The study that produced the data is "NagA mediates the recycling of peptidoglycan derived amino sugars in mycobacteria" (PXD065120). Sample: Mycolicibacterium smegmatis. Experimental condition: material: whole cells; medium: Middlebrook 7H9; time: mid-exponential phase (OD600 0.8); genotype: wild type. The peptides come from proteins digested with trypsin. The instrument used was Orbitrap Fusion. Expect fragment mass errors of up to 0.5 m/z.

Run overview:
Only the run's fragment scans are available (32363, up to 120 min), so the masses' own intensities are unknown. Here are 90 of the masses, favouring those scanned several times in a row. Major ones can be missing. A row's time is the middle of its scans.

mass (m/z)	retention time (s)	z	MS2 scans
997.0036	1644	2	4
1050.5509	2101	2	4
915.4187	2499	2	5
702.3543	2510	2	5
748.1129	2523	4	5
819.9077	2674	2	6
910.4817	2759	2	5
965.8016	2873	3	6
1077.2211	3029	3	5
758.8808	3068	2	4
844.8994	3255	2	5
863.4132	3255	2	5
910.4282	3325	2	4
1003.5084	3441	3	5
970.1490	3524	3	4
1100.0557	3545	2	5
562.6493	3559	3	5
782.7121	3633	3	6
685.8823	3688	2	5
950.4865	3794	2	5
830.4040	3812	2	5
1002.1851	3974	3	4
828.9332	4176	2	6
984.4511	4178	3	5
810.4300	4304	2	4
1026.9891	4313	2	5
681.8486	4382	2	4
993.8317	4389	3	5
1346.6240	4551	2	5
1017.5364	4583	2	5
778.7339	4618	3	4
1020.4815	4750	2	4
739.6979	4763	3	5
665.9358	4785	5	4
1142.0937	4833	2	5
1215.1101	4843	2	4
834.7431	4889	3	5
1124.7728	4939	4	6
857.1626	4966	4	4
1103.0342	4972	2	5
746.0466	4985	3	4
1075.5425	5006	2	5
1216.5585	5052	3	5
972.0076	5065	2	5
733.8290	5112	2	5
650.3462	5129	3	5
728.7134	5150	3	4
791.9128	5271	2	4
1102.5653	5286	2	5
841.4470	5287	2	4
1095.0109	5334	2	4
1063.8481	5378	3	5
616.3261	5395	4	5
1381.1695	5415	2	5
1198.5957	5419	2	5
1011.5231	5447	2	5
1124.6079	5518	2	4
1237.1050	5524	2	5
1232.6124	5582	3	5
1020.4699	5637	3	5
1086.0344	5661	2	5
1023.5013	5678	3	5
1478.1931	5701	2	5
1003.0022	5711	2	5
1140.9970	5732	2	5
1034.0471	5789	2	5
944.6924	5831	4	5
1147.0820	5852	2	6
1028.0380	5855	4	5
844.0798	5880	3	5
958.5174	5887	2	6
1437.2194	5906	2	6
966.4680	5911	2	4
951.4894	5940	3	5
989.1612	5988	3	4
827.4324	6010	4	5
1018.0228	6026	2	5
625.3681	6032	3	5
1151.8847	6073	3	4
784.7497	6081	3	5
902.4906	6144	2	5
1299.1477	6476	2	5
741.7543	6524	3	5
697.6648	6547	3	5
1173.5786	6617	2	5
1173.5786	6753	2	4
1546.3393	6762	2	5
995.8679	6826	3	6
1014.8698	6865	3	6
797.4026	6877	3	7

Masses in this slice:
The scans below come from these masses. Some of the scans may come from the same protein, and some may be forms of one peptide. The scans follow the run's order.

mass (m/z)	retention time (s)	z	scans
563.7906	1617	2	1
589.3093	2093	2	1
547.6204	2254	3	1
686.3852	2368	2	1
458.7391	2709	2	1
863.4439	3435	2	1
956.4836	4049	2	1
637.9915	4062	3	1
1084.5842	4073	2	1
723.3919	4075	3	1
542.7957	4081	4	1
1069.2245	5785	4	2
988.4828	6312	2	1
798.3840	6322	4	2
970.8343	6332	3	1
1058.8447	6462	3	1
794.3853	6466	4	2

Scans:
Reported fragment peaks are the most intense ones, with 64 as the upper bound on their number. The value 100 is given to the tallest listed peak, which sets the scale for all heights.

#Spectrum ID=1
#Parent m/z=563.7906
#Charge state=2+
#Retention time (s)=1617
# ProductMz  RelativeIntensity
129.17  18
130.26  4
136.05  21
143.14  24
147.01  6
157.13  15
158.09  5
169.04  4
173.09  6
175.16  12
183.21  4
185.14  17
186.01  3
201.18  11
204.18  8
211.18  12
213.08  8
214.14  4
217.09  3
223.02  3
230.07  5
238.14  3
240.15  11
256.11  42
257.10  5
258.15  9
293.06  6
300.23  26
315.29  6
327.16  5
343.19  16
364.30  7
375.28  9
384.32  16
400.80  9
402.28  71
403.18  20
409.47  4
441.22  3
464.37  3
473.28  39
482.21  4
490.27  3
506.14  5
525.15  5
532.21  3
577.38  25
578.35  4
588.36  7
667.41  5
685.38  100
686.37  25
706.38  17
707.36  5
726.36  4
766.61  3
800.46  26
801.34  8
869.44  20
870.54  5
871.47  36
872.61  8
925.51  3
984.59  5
Candidate sequences:
1) AALADPDAPTGK (firm)
Source protein: Arylsulfatase AtsA (atsA, I7G5N7)
Peak annotations:
m/z 129.17: y1-H2O+
m/z 143.14: b2+
m/z 147.01: y1+
m/z 204.18: y2+
m/z 238.14: b3-H2O+
m/z 256.11: b3+
m/z 327.16: b4+
m/z 343.19: y7++
m/z 384.32: y4-H2O+
m/z 400.80: y8++
m/z 402.28: y4+
m/z 403.18: y4+ iso1
m/z 473.28: y5+
m/z 588.36: y6+
m/z 667.41: y7-H2O+
m/z 685.38: y7+
m/z 686.37: y7+ iso1
m/z 800.46: y8+
m/z 801.34: y8+ iso1
m/z 871.47: y9+
m/z 872.61: y9+ iso1
m/z 984.59: y10+

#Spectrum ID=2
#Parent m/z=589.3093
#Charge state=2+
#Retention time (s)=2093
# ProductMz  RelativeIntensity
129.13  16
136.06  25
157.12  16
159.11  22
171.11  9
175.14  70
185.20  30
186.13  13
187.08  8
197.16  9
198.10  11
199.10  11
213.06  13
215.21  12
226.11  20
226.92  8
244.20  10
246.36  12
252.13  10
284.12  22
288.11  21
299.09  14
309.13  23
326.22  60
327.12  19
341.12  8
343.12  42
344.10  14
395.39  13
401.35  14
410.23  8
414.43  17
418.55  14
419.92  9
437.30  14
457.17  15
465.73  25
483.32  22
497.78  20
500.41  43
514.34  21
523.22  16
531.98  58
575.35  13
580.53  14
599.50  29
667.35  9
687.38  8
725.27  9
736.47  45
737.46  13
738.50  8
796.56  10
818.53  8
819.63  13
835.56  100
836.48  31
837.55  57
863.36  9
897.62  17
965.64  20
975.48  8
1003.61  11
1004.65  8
Candidate sequences:
1) WRPYLTGER (firm)
Source protein: Arylsulfatase AtsA (atsA, I7G5N7)
Peak annotations:
m/z 136.06: Imm-Y
m/z 157.12: y1-H2O+
m/z 175.14: y1+
m/z 326.22: b2-NH3+
m/z 343.12: b2+
m/z 575.35: y5+
m/z 580.53: precursor-H2O++
m/z 835.56: y7+
m/z 836.48: y7+ iso1
m/z 1003.61: b8+
m/z 1004.65: b8+ iso1

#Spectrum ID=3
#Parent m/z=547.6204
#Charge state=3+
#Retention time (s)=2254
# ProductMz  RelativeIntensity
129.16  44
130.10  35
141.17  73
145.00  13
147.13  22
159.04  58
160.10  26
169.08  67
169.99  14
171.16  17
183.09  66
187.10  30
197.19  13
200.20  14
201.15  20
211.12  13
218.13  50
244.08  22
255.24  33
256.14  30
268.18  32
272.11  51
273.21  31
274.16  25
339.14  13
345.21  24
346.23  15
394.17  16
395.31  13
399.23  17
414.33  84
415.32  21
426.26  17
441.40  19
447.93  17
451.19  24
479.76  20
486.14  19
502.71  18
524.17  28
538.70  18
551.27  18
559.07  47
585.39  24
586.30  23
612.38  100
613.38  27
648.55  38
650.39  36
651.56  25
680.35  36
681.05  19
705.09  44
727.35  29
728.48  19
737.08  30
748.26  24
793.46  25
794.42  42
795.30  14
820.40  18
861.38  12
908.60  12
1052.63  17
Candidate sequences:
1) APLGWNM(ox)KDPTPVAK (firm)
Source protein: Enoyl-[acyl-carrier-protein] reductase [NADH] (inhA, P42829)
Peak annotations:
m/z 129.16: y1-H2O+
m/z 141.17: a2+
m/z 147.13: y1+
m/z 159.04: Imm-W
m/z 169.08: b2+
m/z 201.15: y2-NH3+
m/z 218.13: y2+
m/z 339.14: b4+
m/z 394.17: b7++
m/z 414.33: y4+
m/z 415.32: y4+ iso1
m/z 524.17: y14+++
m/z 559.07: y10++
m/z 612.38: y6+
m/z 613.38: y6+ iso1
m/z 680.35: y12++
m/z 727.35: y7+
m/z 737.08: y13++

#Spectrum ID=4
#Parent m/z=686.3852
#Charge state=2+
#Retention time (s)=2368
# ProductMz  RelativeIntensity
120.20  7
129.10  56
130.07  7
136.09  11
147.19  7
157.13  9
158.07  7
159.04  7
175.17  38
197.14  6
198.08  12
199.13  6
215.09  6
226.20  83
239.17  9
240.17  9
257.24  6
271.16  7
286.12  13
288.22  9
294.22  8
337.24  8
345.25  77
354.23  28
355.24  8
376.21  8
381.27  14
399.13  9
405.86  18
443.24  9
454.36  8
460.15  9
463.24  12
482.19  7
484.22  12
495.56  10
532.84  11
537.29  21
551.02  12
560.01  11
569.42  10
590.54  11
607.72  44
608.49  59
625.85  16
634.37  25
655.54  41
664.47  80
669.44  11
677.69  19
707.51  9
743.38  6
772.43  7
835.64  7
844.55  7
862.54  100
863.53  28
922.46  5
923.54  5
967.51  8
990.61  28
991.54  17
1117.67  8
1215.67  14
Candidate sequences:
1) GVPQKPLDGVSFK (firm)
Source protein: Arylsulfatase AtsA (atsA, I7G5N7)
Peak annotations:
m/z 120.20: Imm-F
m/z 129.10: a2+
m/z 147.19: y1+
m/z 157.13: b2+
m/z 226.20: a3+
m/z 294.22: y2+
m/z 354.23: a4+
m/z 381.27: y3+
m/z 463.24: y4-NH3+
m/z 537.29: y5+
m/z 551.02: y10-H2O++
m/z 560.01: y10++
m/z 608.49: y11++
m/z 634.37: y6-H2O+
m/z 677.69: precursor-H2O++
m/z 835.64: b8+
m/z 844.55: y8-H2O+
m/z 862.54: y8+
m/z 863.53: y8+ iso1
m/z 990.61: y9+
m/z 1215.67: y11+

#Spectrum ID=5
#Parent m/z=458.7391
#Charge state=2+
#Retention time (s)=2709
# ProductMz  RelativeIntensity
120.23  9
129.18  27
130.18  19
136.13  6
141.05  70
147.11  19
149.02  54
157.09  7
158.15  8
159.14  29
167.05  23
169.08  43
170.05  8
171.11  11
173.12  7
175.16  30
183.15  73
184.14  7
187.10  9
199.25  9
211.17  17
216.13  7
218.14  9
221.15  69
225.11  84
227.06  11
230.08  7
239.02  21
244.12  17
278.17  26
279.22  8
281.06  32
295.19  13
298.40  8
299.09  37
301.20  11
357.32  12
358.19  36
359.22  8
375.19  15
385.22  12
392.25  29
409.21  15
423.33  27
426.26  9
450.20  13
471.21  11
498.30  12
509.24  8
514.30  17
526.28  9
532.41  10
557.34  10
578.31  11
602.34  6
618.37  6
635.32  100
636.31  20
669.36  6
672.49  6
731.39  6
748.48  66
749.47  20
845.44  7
Candidate sequences:
1) APLGWNMK (firm)
Source protein: Enoyl-[acyl-carrier-protein] reductase [NADH] (inhA, P42829)
Peak annotations:
m/z 129.18: y1-H2O+
m/z 141.05: a2+
m/z 147.11: y1+
m/z 159.14: Imm-W
m/z 169.08: b2+
m/z 278.17: y2+
m/z 375.19: y3-NH3+ or y6++
m/z 392.25: y3+
m/z 423.33: y7++
m/z 578.31: y4+
m/z 618.37: y5-NH3+
m/z 635.32: y5+
m/z 636.31: y5+ iso1
m/z 731.39: y6-NH3+
m/z 748.48: y6+
m/z 749.47: y6+ iso1
m/z 845.44: y7+

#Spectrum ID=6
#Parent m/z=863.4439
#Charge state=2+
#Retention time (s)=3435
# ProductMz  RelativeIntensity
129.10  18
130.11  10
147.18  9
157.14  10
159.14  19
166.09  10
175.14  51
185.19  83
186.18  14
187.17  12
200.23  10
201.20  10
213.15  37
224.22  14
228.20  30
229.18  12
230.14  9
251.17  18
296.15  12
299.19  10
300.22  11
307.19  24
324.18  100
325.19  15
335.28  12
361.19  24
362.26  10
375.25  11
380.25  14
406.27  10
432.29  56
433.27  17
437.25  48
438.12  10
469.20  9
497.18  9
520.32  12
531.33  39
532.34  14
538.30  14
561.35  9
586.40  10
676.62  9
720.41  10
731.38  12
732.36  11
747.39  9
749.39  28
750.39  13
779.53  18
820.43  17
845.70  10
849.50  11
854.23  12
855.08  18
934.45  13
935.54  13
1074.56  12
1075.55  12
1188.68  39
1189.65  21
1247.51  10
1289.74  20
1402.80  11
Candidate sequences:
1) WHLTPLEESNLASTK (firm)
Source protein: Arylsulfatase AtsA (atsA, I7G5N7)
Peak annotations:
m/z 129.10: y1-H2O+
m/z 147.18: y1+
m/z 296.15: a2+
m/z 324.18: b2+
m/z 335.28: y3+
m/z 406.27: y4+
m/z 437.25: b3+
m/z 438.12: b3+ iso1
m/z 520.32: b4-H2O+
m/z 538.30: b4+
m/z 720.41: y7+
m/z 849.50: y8+
m/z 1074.56: y10-NH3+
m/z 1188.68: y11+
m/z 1189.65: y11+ iso1
m/z 1289.74: y12+
m/z 1402.80: y13+

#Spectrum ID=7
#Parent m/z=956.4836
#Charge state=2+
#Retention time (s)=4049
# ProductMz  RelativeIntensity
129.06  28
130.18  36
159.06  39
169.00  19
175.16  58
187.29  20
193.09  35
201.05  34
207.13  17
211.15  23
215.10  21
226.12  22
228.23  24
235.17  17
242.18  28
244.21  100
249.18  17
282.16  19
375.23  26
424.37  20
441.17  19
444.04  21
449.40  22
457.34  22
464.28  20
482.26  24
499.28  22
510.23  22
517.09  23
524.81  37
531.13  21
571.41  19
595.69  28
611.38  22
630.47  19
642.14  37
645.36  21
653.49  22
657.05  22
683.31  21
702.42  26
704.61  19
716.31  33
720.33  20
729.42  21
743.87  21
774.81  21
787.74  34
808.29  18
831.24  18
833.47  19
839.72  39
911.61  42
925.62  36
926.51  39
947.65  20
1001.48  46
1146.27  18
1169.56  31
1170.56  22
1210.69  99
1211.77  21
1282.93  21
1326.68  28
Candidate sequences:
1) YASHEGGIADPAIISWPK (firm)
Source protein: Arylsulfatase AtsA (atsA, I7G5N7)
Peak annotations:
m/z 129.06: y1-H2O+
m/z 130.18: y1-NH3+
m/z 159.06: Imm-W
m/z 207.13: a2+
m/z 226.12: y2-H2O+
m/z 235.17: b2+
m/z 244.21: y2+
m/z 441.17: b4-H2O+
m/z 499.28: y4-H2O+
m/z 630.47: y5+
m/z 642.14: b13++
m/z 645.36: b6+
m/z 702.42: b7+
m/z 839.72: y16++
m/z 911.61: y8+
m/z 947.65: precursor-H2O++
m/z 1001.48: b10+
m/z 1169.56: b12+
m/z 1170.56: b12+ iso1
m/z 1210.69: y11+
m/z 1211.77: y11+ iso1

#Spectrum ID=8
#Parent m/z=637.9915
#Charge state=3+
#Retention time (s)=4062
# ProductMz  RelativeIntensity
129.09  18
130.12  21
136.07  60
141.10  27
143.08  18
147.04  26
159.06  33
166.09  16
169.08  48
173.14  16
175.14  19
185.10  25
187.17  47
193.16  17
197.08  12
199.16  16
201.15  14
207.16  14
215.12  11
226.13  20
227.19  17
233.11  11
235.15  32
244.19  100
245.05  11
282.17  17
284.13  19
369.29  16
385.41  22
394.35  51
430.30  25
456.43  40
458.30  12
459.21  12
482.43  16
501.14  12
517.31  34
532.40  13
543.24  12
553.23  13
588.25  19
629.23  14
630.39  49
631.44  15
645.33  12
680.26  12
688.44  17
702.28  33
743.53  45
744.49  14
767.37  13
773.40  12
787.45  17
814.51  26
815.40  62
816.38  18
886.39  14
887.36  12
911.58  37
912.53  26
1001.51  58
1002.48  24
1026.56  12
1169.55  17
Same neutral mass as scan 7, at another charge and at about the same time. The peaks in common include scan 7's b2+, b6+, b7+, b10+, b12+, y2+, y5+ and y8+.
Candidate sequences:
1) YASHEGGIADPAIISWPK (firm)
Source protein: Arylsulfatase AtsA (atsA, I7G5N7)
Peak annotations:
m/z 129.09: y1-H2O+
m/z 130.12: y1-NH3+
m/z 136.07: Imm-Y
m/z 147.04: y1+
m/z 159.06: Imm-W
m/z 207.16: a2+
m/z 235.15: b2+
m/z 244.19: y2+
m/z 430.30: y3+
m/z 456.43: y8++
m/z 459.21: b4+
m/z 501.14: b10++
m/z 517.31: y4+
m/z 588.25: b5+
m/z 630.39: y5+
m/z 631.44: y5+ iso1
m/z 645.33: b6+
m/z 702.28: b7+
m/z 743.53: y6+
m/z 744.49: y6+ iso1
m/z 814.51: y7+
m/z 815.40: b8+
m/z 816.38: b8+ iso1
m/z 886.39: b9+
m/z 911.58: y8+
m/z 912.53: y8+ iso1
m/z 1001.51: b10+
m/z 1002.48: b10+ iso1
m/z 1026.56: y9+
m/z 1169.55: b12+

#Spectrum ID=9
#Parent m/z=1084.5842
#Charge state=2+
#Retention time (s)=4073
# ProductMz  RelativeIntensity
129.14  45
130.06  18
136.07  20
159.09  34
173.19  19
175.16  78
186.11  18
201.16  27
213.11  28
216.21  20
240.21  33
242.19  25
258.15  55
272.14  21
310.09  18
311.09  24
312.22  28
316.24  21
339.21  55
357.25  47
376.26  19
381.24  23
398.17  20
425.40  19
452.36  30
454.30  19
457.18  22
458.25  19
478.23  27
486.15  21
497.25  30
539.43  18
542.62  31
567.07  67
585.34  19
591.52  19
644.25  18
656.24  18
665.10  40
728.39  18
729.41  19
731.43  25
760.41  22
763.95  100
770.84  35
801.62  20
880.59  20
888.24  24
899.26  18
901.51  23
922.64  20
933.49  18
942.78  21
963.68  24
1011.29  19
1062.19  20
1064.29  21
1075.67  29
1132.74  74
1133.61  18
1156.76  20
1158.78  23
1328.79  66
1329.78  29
Candidate sequences:
1) EQVLSAPDPVPLGHHIFGVR (firm)
Source protein: Arylsulfatase AtsA (atsA, I7G5N7)
Peak annotations:
m/z 175.16: y1+
m/z 240.21: b2-H2O+
m/z 258.15: b2+
m/z 339.21: b3-H2O+
m/z 357.25: b3+
m/z 452.36: b4-H2O+
m/z 478.23: y4+
m/z 567.07: y10++
m/z 591.52: y5+
m/z 665.10: y12++
m/z 728.39: y6+
m/z 770.84: y14++
m/z 922.64: y8+
m/z 1075.67: precursor-H2O++
m/z 1132.74: y10+
m/z 1328.79: y12+
m/z 1329.78: y12+ iso1

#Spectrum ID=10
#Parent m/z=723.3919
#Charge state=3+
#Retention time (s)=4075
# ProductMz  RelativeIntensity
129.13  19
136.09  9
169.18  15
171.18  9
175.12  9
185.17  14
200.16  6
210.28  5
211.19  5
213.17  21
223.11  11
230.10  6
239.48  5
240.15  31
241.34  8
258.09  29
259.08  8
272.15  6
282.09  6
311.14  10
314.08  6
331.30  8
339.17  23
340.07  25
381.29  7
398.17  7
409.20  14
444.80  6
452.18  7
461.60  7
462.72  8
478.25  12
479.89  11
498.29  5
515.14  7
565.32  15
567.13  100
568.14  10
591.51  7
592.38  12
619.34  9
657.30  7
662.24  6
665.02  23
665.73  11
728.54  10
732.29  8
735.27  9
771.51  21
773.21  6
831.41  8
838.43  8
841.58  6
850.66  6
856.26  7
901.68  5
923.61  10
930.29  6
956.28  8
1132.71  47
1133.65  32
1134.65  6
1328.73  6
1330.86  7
Same neutral mass as scan 9, at another charge and at about the same time. Shared peaks include that scan's b2+, y1+, y4+, y5+, y6+, y10+, y12+ and y12++.
Candidate sequences:
1) EQVLSAPDPVPLGHHIFGVR (firm)
Source protein: Arylsulfatase AtsA (atsA, I7G5N7)
Peak annotations:
m/z 175.12: y1+
m/z 230.10: a2+
m/z 258.09: b2+
m/z 331.30: y3+
m/z 339.17: b3-H2O+
m/z 340.07: b3-NH3+
m/z 478.25: y4+
m/z 567.13: y10++ or y16+++
m/z 591.51: y5+
m/z 665.02: y12++
m/z 728.54: y6+
m/z 956.28: y18++
m/z 1132.71: y10+
m/z 1328.73: y12+

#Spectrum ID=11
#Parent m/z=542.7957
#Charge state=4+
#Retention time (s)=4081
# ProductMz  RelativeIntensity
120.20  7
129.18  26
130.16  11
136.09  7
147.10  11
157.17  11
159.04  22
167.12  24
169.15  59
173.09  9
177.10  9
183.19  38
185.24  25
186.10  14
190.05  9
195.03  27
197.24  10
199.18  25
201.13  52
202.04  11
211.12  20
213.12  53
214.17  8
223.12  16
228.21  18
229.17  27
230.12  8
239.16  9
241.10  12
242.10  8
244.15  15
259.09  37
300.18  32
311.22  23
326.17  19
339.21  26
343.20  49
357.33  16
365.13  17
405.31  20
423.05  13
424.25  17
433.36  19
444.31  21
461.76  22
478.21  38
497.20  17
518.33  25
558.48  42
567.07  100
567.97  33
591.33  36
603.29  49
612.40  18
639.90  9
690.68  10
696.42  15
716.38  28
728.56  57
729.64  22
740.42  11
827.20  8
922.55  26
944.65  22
The same neutral mass as scan 9, at another charge and at about the same time. Recurring here: that scan's b3+, y4+, y5+, y6+ and y8+.
Candidate sequences:
1) EQVLSAPDPVPLGHHIFGVR (good)
Source protein: Arylsulfatase AtsA (atsA, I7G5N7)
Peak annotations:
m/z 120.20: Imm-F
m/z 241.10: b2-NH3+
m/z 339.21: b3-H2O+
m/z 357.33: b3+
m/z 433.36: y7++
m/z 478.21: y4+
m/z 591.33: y5+
m/z 728.56: y6+
m/z 729.64: y6+ iso1
m/z 922.55: y8+

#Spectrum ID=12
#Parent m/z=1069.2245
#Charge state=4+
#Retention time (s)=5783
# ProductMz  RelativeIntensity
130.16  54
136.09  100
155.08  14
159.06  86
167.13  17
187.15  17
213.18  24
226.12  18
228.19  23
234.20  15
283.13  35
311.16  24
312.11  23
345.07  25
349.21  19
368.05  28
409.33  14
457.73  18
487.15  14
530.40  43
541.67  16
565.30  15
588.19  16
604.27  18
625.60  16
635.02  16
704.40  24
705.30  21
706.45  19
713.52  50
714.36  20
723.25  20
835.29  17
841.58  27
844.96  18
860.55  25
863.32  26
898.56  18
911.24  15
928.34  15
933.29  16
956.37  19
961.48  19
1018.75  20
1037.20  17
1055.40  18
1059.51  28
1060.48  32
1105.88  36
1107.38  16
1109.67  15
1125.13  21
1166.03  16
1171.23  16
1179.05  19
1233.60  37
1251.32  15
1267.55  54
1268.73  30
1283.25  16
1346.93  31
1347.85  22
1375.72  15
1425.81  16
Candidate sequences:
1) FYGFMGGETDQWYPDLTYDNHPVDPPATPEEGYHLSK (good)
Source protein: Arylsulfatase AtsA (atsA, I7G5N7)
Peak annotations:
m/z 130.16: y1-NH3+
m/z 136.09: Imm-Y
m/z 159.06: Imm-W
m/z 234.20: y2+
m/z 283.13: a2+
m/z 311.16: b2+
m/z 368.05: b3+
m/z 530.40: y9++
m/z 704.40: y6+
m/z 713.52: y13++
m/z 1059.51: y9+
m/z 1233.60: b11+
m/z 1346.93: y24++
m/z 1425.81: y13+

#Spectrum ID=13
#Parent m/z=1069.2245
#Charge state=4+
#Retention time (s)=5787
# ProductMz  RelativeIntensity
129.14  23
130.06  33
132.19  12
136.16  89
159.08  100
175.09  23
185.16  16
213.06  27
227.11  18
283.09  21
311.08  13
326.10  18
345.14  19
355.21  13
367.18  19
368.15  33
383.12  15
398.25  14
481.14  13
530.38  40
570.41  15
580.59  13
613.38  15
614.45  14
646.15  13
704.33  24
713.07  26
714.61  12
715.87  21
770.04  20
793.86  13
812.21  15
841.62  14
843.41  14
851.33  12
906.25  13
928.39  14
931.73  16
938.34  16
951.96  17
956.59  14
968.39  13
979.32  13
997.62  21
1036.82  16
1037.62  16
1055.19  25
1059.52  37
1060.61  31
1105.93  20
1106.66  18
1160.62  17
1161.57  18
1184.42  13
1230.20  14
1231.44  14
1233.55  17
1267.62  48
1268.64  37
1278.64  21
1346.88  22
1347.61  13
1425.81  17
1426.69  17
The same precursor as scan 12 and at about the same time. Shared peaks include scan 12's b2+, b3+, b11+, y6+, y9+, y9++, y13+ and y24++.
Candidate sequences:
1) FYGFMGGETDQWYPDLTYDNHPVDPPATPEEGYHLSK (good)
Source protein: Arylsulfatase AtsA (atsA, I7G5N7)
Peak annotations:
m/z 129.14: y1-H2O+
m/z 130.06: y1-NH3+
m/z 136.16: Imm-Y
m/z 159.08: Imm-W
m/z 283.09: a2+
m/z 311.08: b2+
m/z 368.15: b3+
m/z 530.38: y9++
m/z 646.15: b5+
m/z 704.33: y6+
m/z 1059.52: y9+
m/z 1060.61: y9+ iso1
m/z 1160.62: y10+
m/z 1184.42: y21++
m/z 1233.55: b11+
m/z 1346.88: y24++
m/z 1425.81: y13+
m/z 1426.69: y13+ iso1

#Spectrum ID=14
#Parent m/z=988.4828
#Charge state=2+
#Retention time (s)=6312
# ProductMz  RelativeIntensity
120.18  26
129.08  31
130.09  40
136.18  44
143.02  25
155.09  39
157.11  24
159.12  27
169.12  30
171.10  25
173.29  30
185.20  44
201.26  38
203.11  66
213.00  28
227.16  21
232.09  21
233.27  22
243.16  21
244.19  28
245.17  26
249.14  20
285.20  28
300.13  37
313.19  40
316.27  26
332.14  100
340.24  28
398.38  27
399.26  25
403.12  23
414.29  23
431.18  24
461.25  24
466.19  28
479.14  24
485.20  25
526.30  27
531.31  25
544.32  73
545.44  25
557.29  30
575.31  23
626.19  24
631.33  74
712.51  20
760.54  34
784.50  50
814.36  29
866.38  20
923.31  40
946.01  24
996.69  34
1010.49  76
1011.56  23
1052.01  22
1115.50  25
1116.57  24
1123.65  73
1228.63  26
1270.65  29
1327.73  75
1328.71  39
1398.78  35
Candidate sequences:
1) MAEVFAGFLSYTDAQIGR (firm)
Source protein: Arylsulfatase AtsA (atsA, I7G5N7)
Peak annotations:
m/z 120.18: Imm-F
m/z 136.18: Imm-Y
m/z 157.11: y1-H2O+
m/z 203.11: b2+
m/z 232.09: y2+
m/z 332.14: b3+
m/z 431.18: b4+
m/z 526.30: y5-H2O+
m/z 544.32: y5+
m/z 545.44: y5+ iso1
m/z 631.33: b6-H2O+
m/z 760.54: y7+
m/z 923.31: y17++ or y8+
m/z 1010.49: y9+
m/z 1011.56: y9+ iso1
m/z 1123.65: y10+
m/z 1270.65: y11+
m/z 1327.73: y12+
m/z 1328.71: y12+ iso1
m/z 1398.78: y13+

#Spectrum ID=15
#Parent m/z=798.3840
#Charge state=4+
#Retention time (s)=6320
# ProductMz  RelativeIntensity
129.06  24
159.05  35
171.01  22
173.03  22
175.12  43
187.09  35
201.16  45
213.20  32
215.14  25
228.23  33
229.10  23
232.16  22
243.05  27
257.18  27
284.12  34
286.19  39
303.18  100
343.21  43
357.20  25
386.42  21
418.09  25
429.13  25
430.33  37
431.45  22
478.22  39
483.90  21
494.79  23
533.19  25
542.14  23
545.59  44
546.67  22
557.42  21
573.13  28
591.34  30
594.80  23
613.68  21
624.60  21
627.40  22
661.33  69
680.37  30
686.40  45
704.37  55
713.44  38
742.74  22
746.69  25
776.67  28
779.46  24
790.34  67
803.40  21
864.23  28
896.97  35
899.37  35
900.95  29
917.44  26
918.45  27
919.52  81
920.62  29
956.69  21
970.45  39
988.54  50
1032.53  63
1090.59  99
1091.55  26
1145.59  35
Candidate sequences:
1) TLAM(ox)SAIVGGALGDEAGQQMQLLEEGWDQR (firm)
Source protein: Enoyl-[acyl-carrier-protein] reductase [NADH] (inhA, P42829)
Peak annotations:
m/z 159.05: Imm-W
m/z 175.12: y1+
m/z 187.09: a2+
m/z 215.14: b2+
m/z 286.19: b3+
m/z 303.18: y2+
m/z 418.09: y3+
m/z 494.79: b11++
m/z 591.34: b6+
m/z 661.33: y5+
m/z 686.40: b7-H2O+
m/z 704.37: b7+
m/z 790.34: y6+
m/z 803.40: b8+
m/z 917.44: b10+
m/z 919.52: y7+
m/z 920.62: y7+ iso1
m/z 988.54: b11+
m/z 1032.53: y8+
m/z 1145.59: y9+

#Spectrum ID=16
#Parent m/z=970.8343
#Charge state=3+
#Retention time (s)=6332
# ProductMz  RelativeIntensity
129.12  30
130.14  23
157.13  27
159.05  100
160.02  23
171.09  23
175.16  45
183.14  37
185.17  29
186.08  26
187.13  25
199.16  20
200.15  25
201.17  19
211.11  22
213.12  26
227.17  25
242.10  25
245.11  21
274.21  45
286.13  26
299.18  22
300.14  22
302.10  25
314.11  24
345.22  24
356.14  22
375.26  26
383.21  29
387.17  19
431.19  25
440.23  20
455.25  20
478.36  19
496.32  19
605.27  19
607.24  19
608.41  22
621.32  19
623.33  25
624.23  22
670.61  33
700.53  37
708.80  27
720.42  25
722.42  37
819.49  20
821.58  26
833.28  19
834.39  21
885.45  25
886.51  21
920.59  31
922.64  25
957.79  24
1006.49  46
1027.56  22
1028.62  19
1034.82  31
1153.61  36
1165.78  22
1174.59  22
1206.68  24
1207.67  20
Candidate sequences:
1) ALWFSEADKYNGLPLGDLSILETTTR (good)
Source protein: Arylsulfatase AtsA (atsA, I7G5N7)
Peak annotations:
m/z 157.13: a2+ or y1-H2O+
m/z 159.05: Imm-W
m/z 175.16: y1+
m/z 185.17: b2+
m/z 478.36: y4+
m/z 605.27: b5+
m/z 607.24: y5+
m/z 708.80: y13++
m/z 720.42: y6+
m/z 920.59: y8+
m/z 1153.61: y21++

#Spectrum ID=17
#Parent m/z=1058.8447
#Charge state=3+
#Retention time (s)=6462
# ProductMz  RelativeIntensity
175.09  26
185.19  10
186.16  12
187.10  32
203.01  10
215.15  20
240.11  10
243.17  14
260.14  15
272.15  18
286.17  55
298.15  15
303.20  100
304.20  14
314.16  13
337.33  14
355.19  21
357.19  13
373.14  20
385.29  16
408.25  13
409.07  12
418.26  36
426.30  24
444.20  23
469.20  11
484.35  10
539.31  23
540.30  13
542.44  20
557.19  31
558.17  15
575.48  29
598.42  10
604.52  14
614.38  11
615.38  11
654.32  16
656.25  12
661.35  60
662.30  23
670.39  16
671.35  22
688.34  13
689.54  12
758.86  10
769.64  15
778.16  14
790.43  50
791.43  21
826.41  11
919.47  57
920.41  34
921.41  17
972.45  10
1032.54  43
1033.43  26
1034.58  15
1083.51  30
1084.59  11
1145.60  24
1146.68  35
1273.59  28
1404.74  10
Compared with scan 15, the neutral mass is about 15.99 Da lighter. Recurring here: that scan's y1+, y2+, y3+, y5+, y6+, y7+, y8+ and y9+. Moved by the same mass: that scan's b7+ to 688.34, b11+ to 972.45.
Candidate sequences:
1) TLAMSAIVGGALGDEAGQQMQLLEEGWDQR (firm)
Source protein: Enoyl-[acyl-carrier-protein] reductase [NADH] (inhA, P42829)
Peak annotations:
m/z 175.09: y1+
m/z 187.10: a2+
m/z 215.15: b2+
m/z 286.17: b3+
m/z 303.20: y2+
m/z 418.26: y3+
m/z 661.35: y5+
m/z 662.30: y5+ iso1
m/z 670.39: b7-H2O+
m/z 688.34: b7+
m/z 790.43: y6+
m/z 791.43: y6+ iso1
m/z 826.41: b9-H2O+
m/z 919.47: y7+
m/z 920.41: y7+ iso1
m/z 972.45: b11+
m/z 1032.54: y8+
m/z 1033.43: y8+ iso1
m/z 1145.60: y9+
m/z 1273.59: y10+
m/z 1404.74: y11+

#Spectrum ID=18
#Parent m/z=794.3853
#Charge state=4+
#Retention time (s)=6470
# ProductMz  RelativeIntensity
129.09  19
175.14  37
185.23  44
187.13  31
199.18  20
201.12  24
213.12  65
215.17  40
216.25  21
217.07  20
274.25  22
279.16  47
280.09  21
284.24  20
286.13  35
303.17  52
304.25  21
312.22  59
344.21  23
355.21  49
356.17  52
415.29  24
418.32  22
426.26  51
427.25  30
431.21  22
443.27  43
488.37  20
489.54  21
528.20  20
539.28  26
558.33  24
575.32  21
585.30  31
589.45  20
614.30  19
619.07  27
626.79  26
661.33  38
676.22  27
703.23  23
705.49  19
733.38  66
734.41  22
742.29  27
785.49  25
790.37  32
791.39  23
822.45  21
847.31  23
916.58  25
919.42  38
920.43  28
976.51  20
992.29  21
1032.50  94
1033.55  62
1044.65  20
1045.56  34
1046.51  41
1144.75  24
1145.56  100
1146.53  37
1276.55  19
Same neutral mass as scan 17, at another charge and at about the same time. Recurring here: scan 17's y1+, y2+, y3+, y5+, y6+, y7+, y8+ and y9+.
Candidate sequences:
1) TLAMSAIVGGALGDEAGQQMQLLEEGWDQR (good)
Source protein: Enoyl-[acyl-carrier-protein] reductase [NADH] (inhA, P42829)
Peak annotations:
m/z 175.14: y1+
m/z 187.13: a2+
m/z 215.17: b2+
m/z 286.13: b3+
m/z 303.17: y2+
m/z 418.32: y3+
m/z 575.32: b6+
m/z 661.33: y5+
m/z 790.37: y6+
m/z 919.42: y7+
m/z 920.43: y7+ iso1
m/z 1032.50: y8+
m/z 1033.55: y8+ iso1
m/z 1045.56: y18++
m/z 1145.56: y9+
m/z 1146.53: y9+ iso1

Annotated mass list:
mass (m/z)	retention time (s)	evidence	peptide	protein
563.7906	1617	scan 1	AALADPDAPTGK	atsA
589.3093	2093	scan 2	WRPYLTGER	atsA
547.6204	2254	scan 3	APLGWNM(ox)KDPTPVAK	inhA
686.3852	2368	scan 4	GVPQKPLDGVSFK	atsA
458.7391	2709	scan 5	APLGWNMK	inhA
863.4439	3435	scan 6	WHLTPLEESNLASTK	atsA
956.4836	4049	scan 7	YASHEGGIADPAIISWPK	atsA
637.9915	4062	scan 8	YASHEGGIADPAIISWPK	atsA
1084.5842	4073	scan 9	EQVLSAPDPVPLGHHIFGVR	atsA
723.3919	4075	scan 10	EQVLSAPDPVPLGHHIFGVR	atsA
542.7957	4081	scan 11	EQVLSAPDPVPLGHHIFGVR	atsA
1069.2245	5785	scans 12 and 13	FYGFMGGETDQWYPDLTYDNHPVDPPATPEEGYHLSK	atsA
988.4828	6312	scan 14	MAEVFAGFLSYTDAQIGR	atsA
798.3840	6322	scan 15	TLAM(ox)SAIVGGALGDEAGQQMQLLEEGWDQR	inhA
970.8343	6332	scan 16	ALWFSEADKYNGLPLGDLSILETTTR	atsA
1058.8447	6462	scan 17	TLAMSAIVGGALGDEAGQQMQLLEEGWDQR	inhA
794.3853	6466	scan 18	TLAMSAIVGGALGDEAGQQMQLLEEGWDQR	inhA

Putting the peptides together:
- Scans 1, 2, 4, 6, 7, 8, 9, 10, 11, 12, 13, 14 and 16: 9 peptides of Arylsulfatase AtsA (atsA, I7G5N7). These scans cover residues 141-155, 167-203, 319-336, 420-437, 473-497, 564-598 and 670-689 of its 786 residues.
- Scans 3, 5, 15, 17 and 18: 3 peptides of Enoyl-[acyl-carrier-protein] reductase [NADH] (inhA, P42829). These scans cover residues 196-240 of its 269 residues.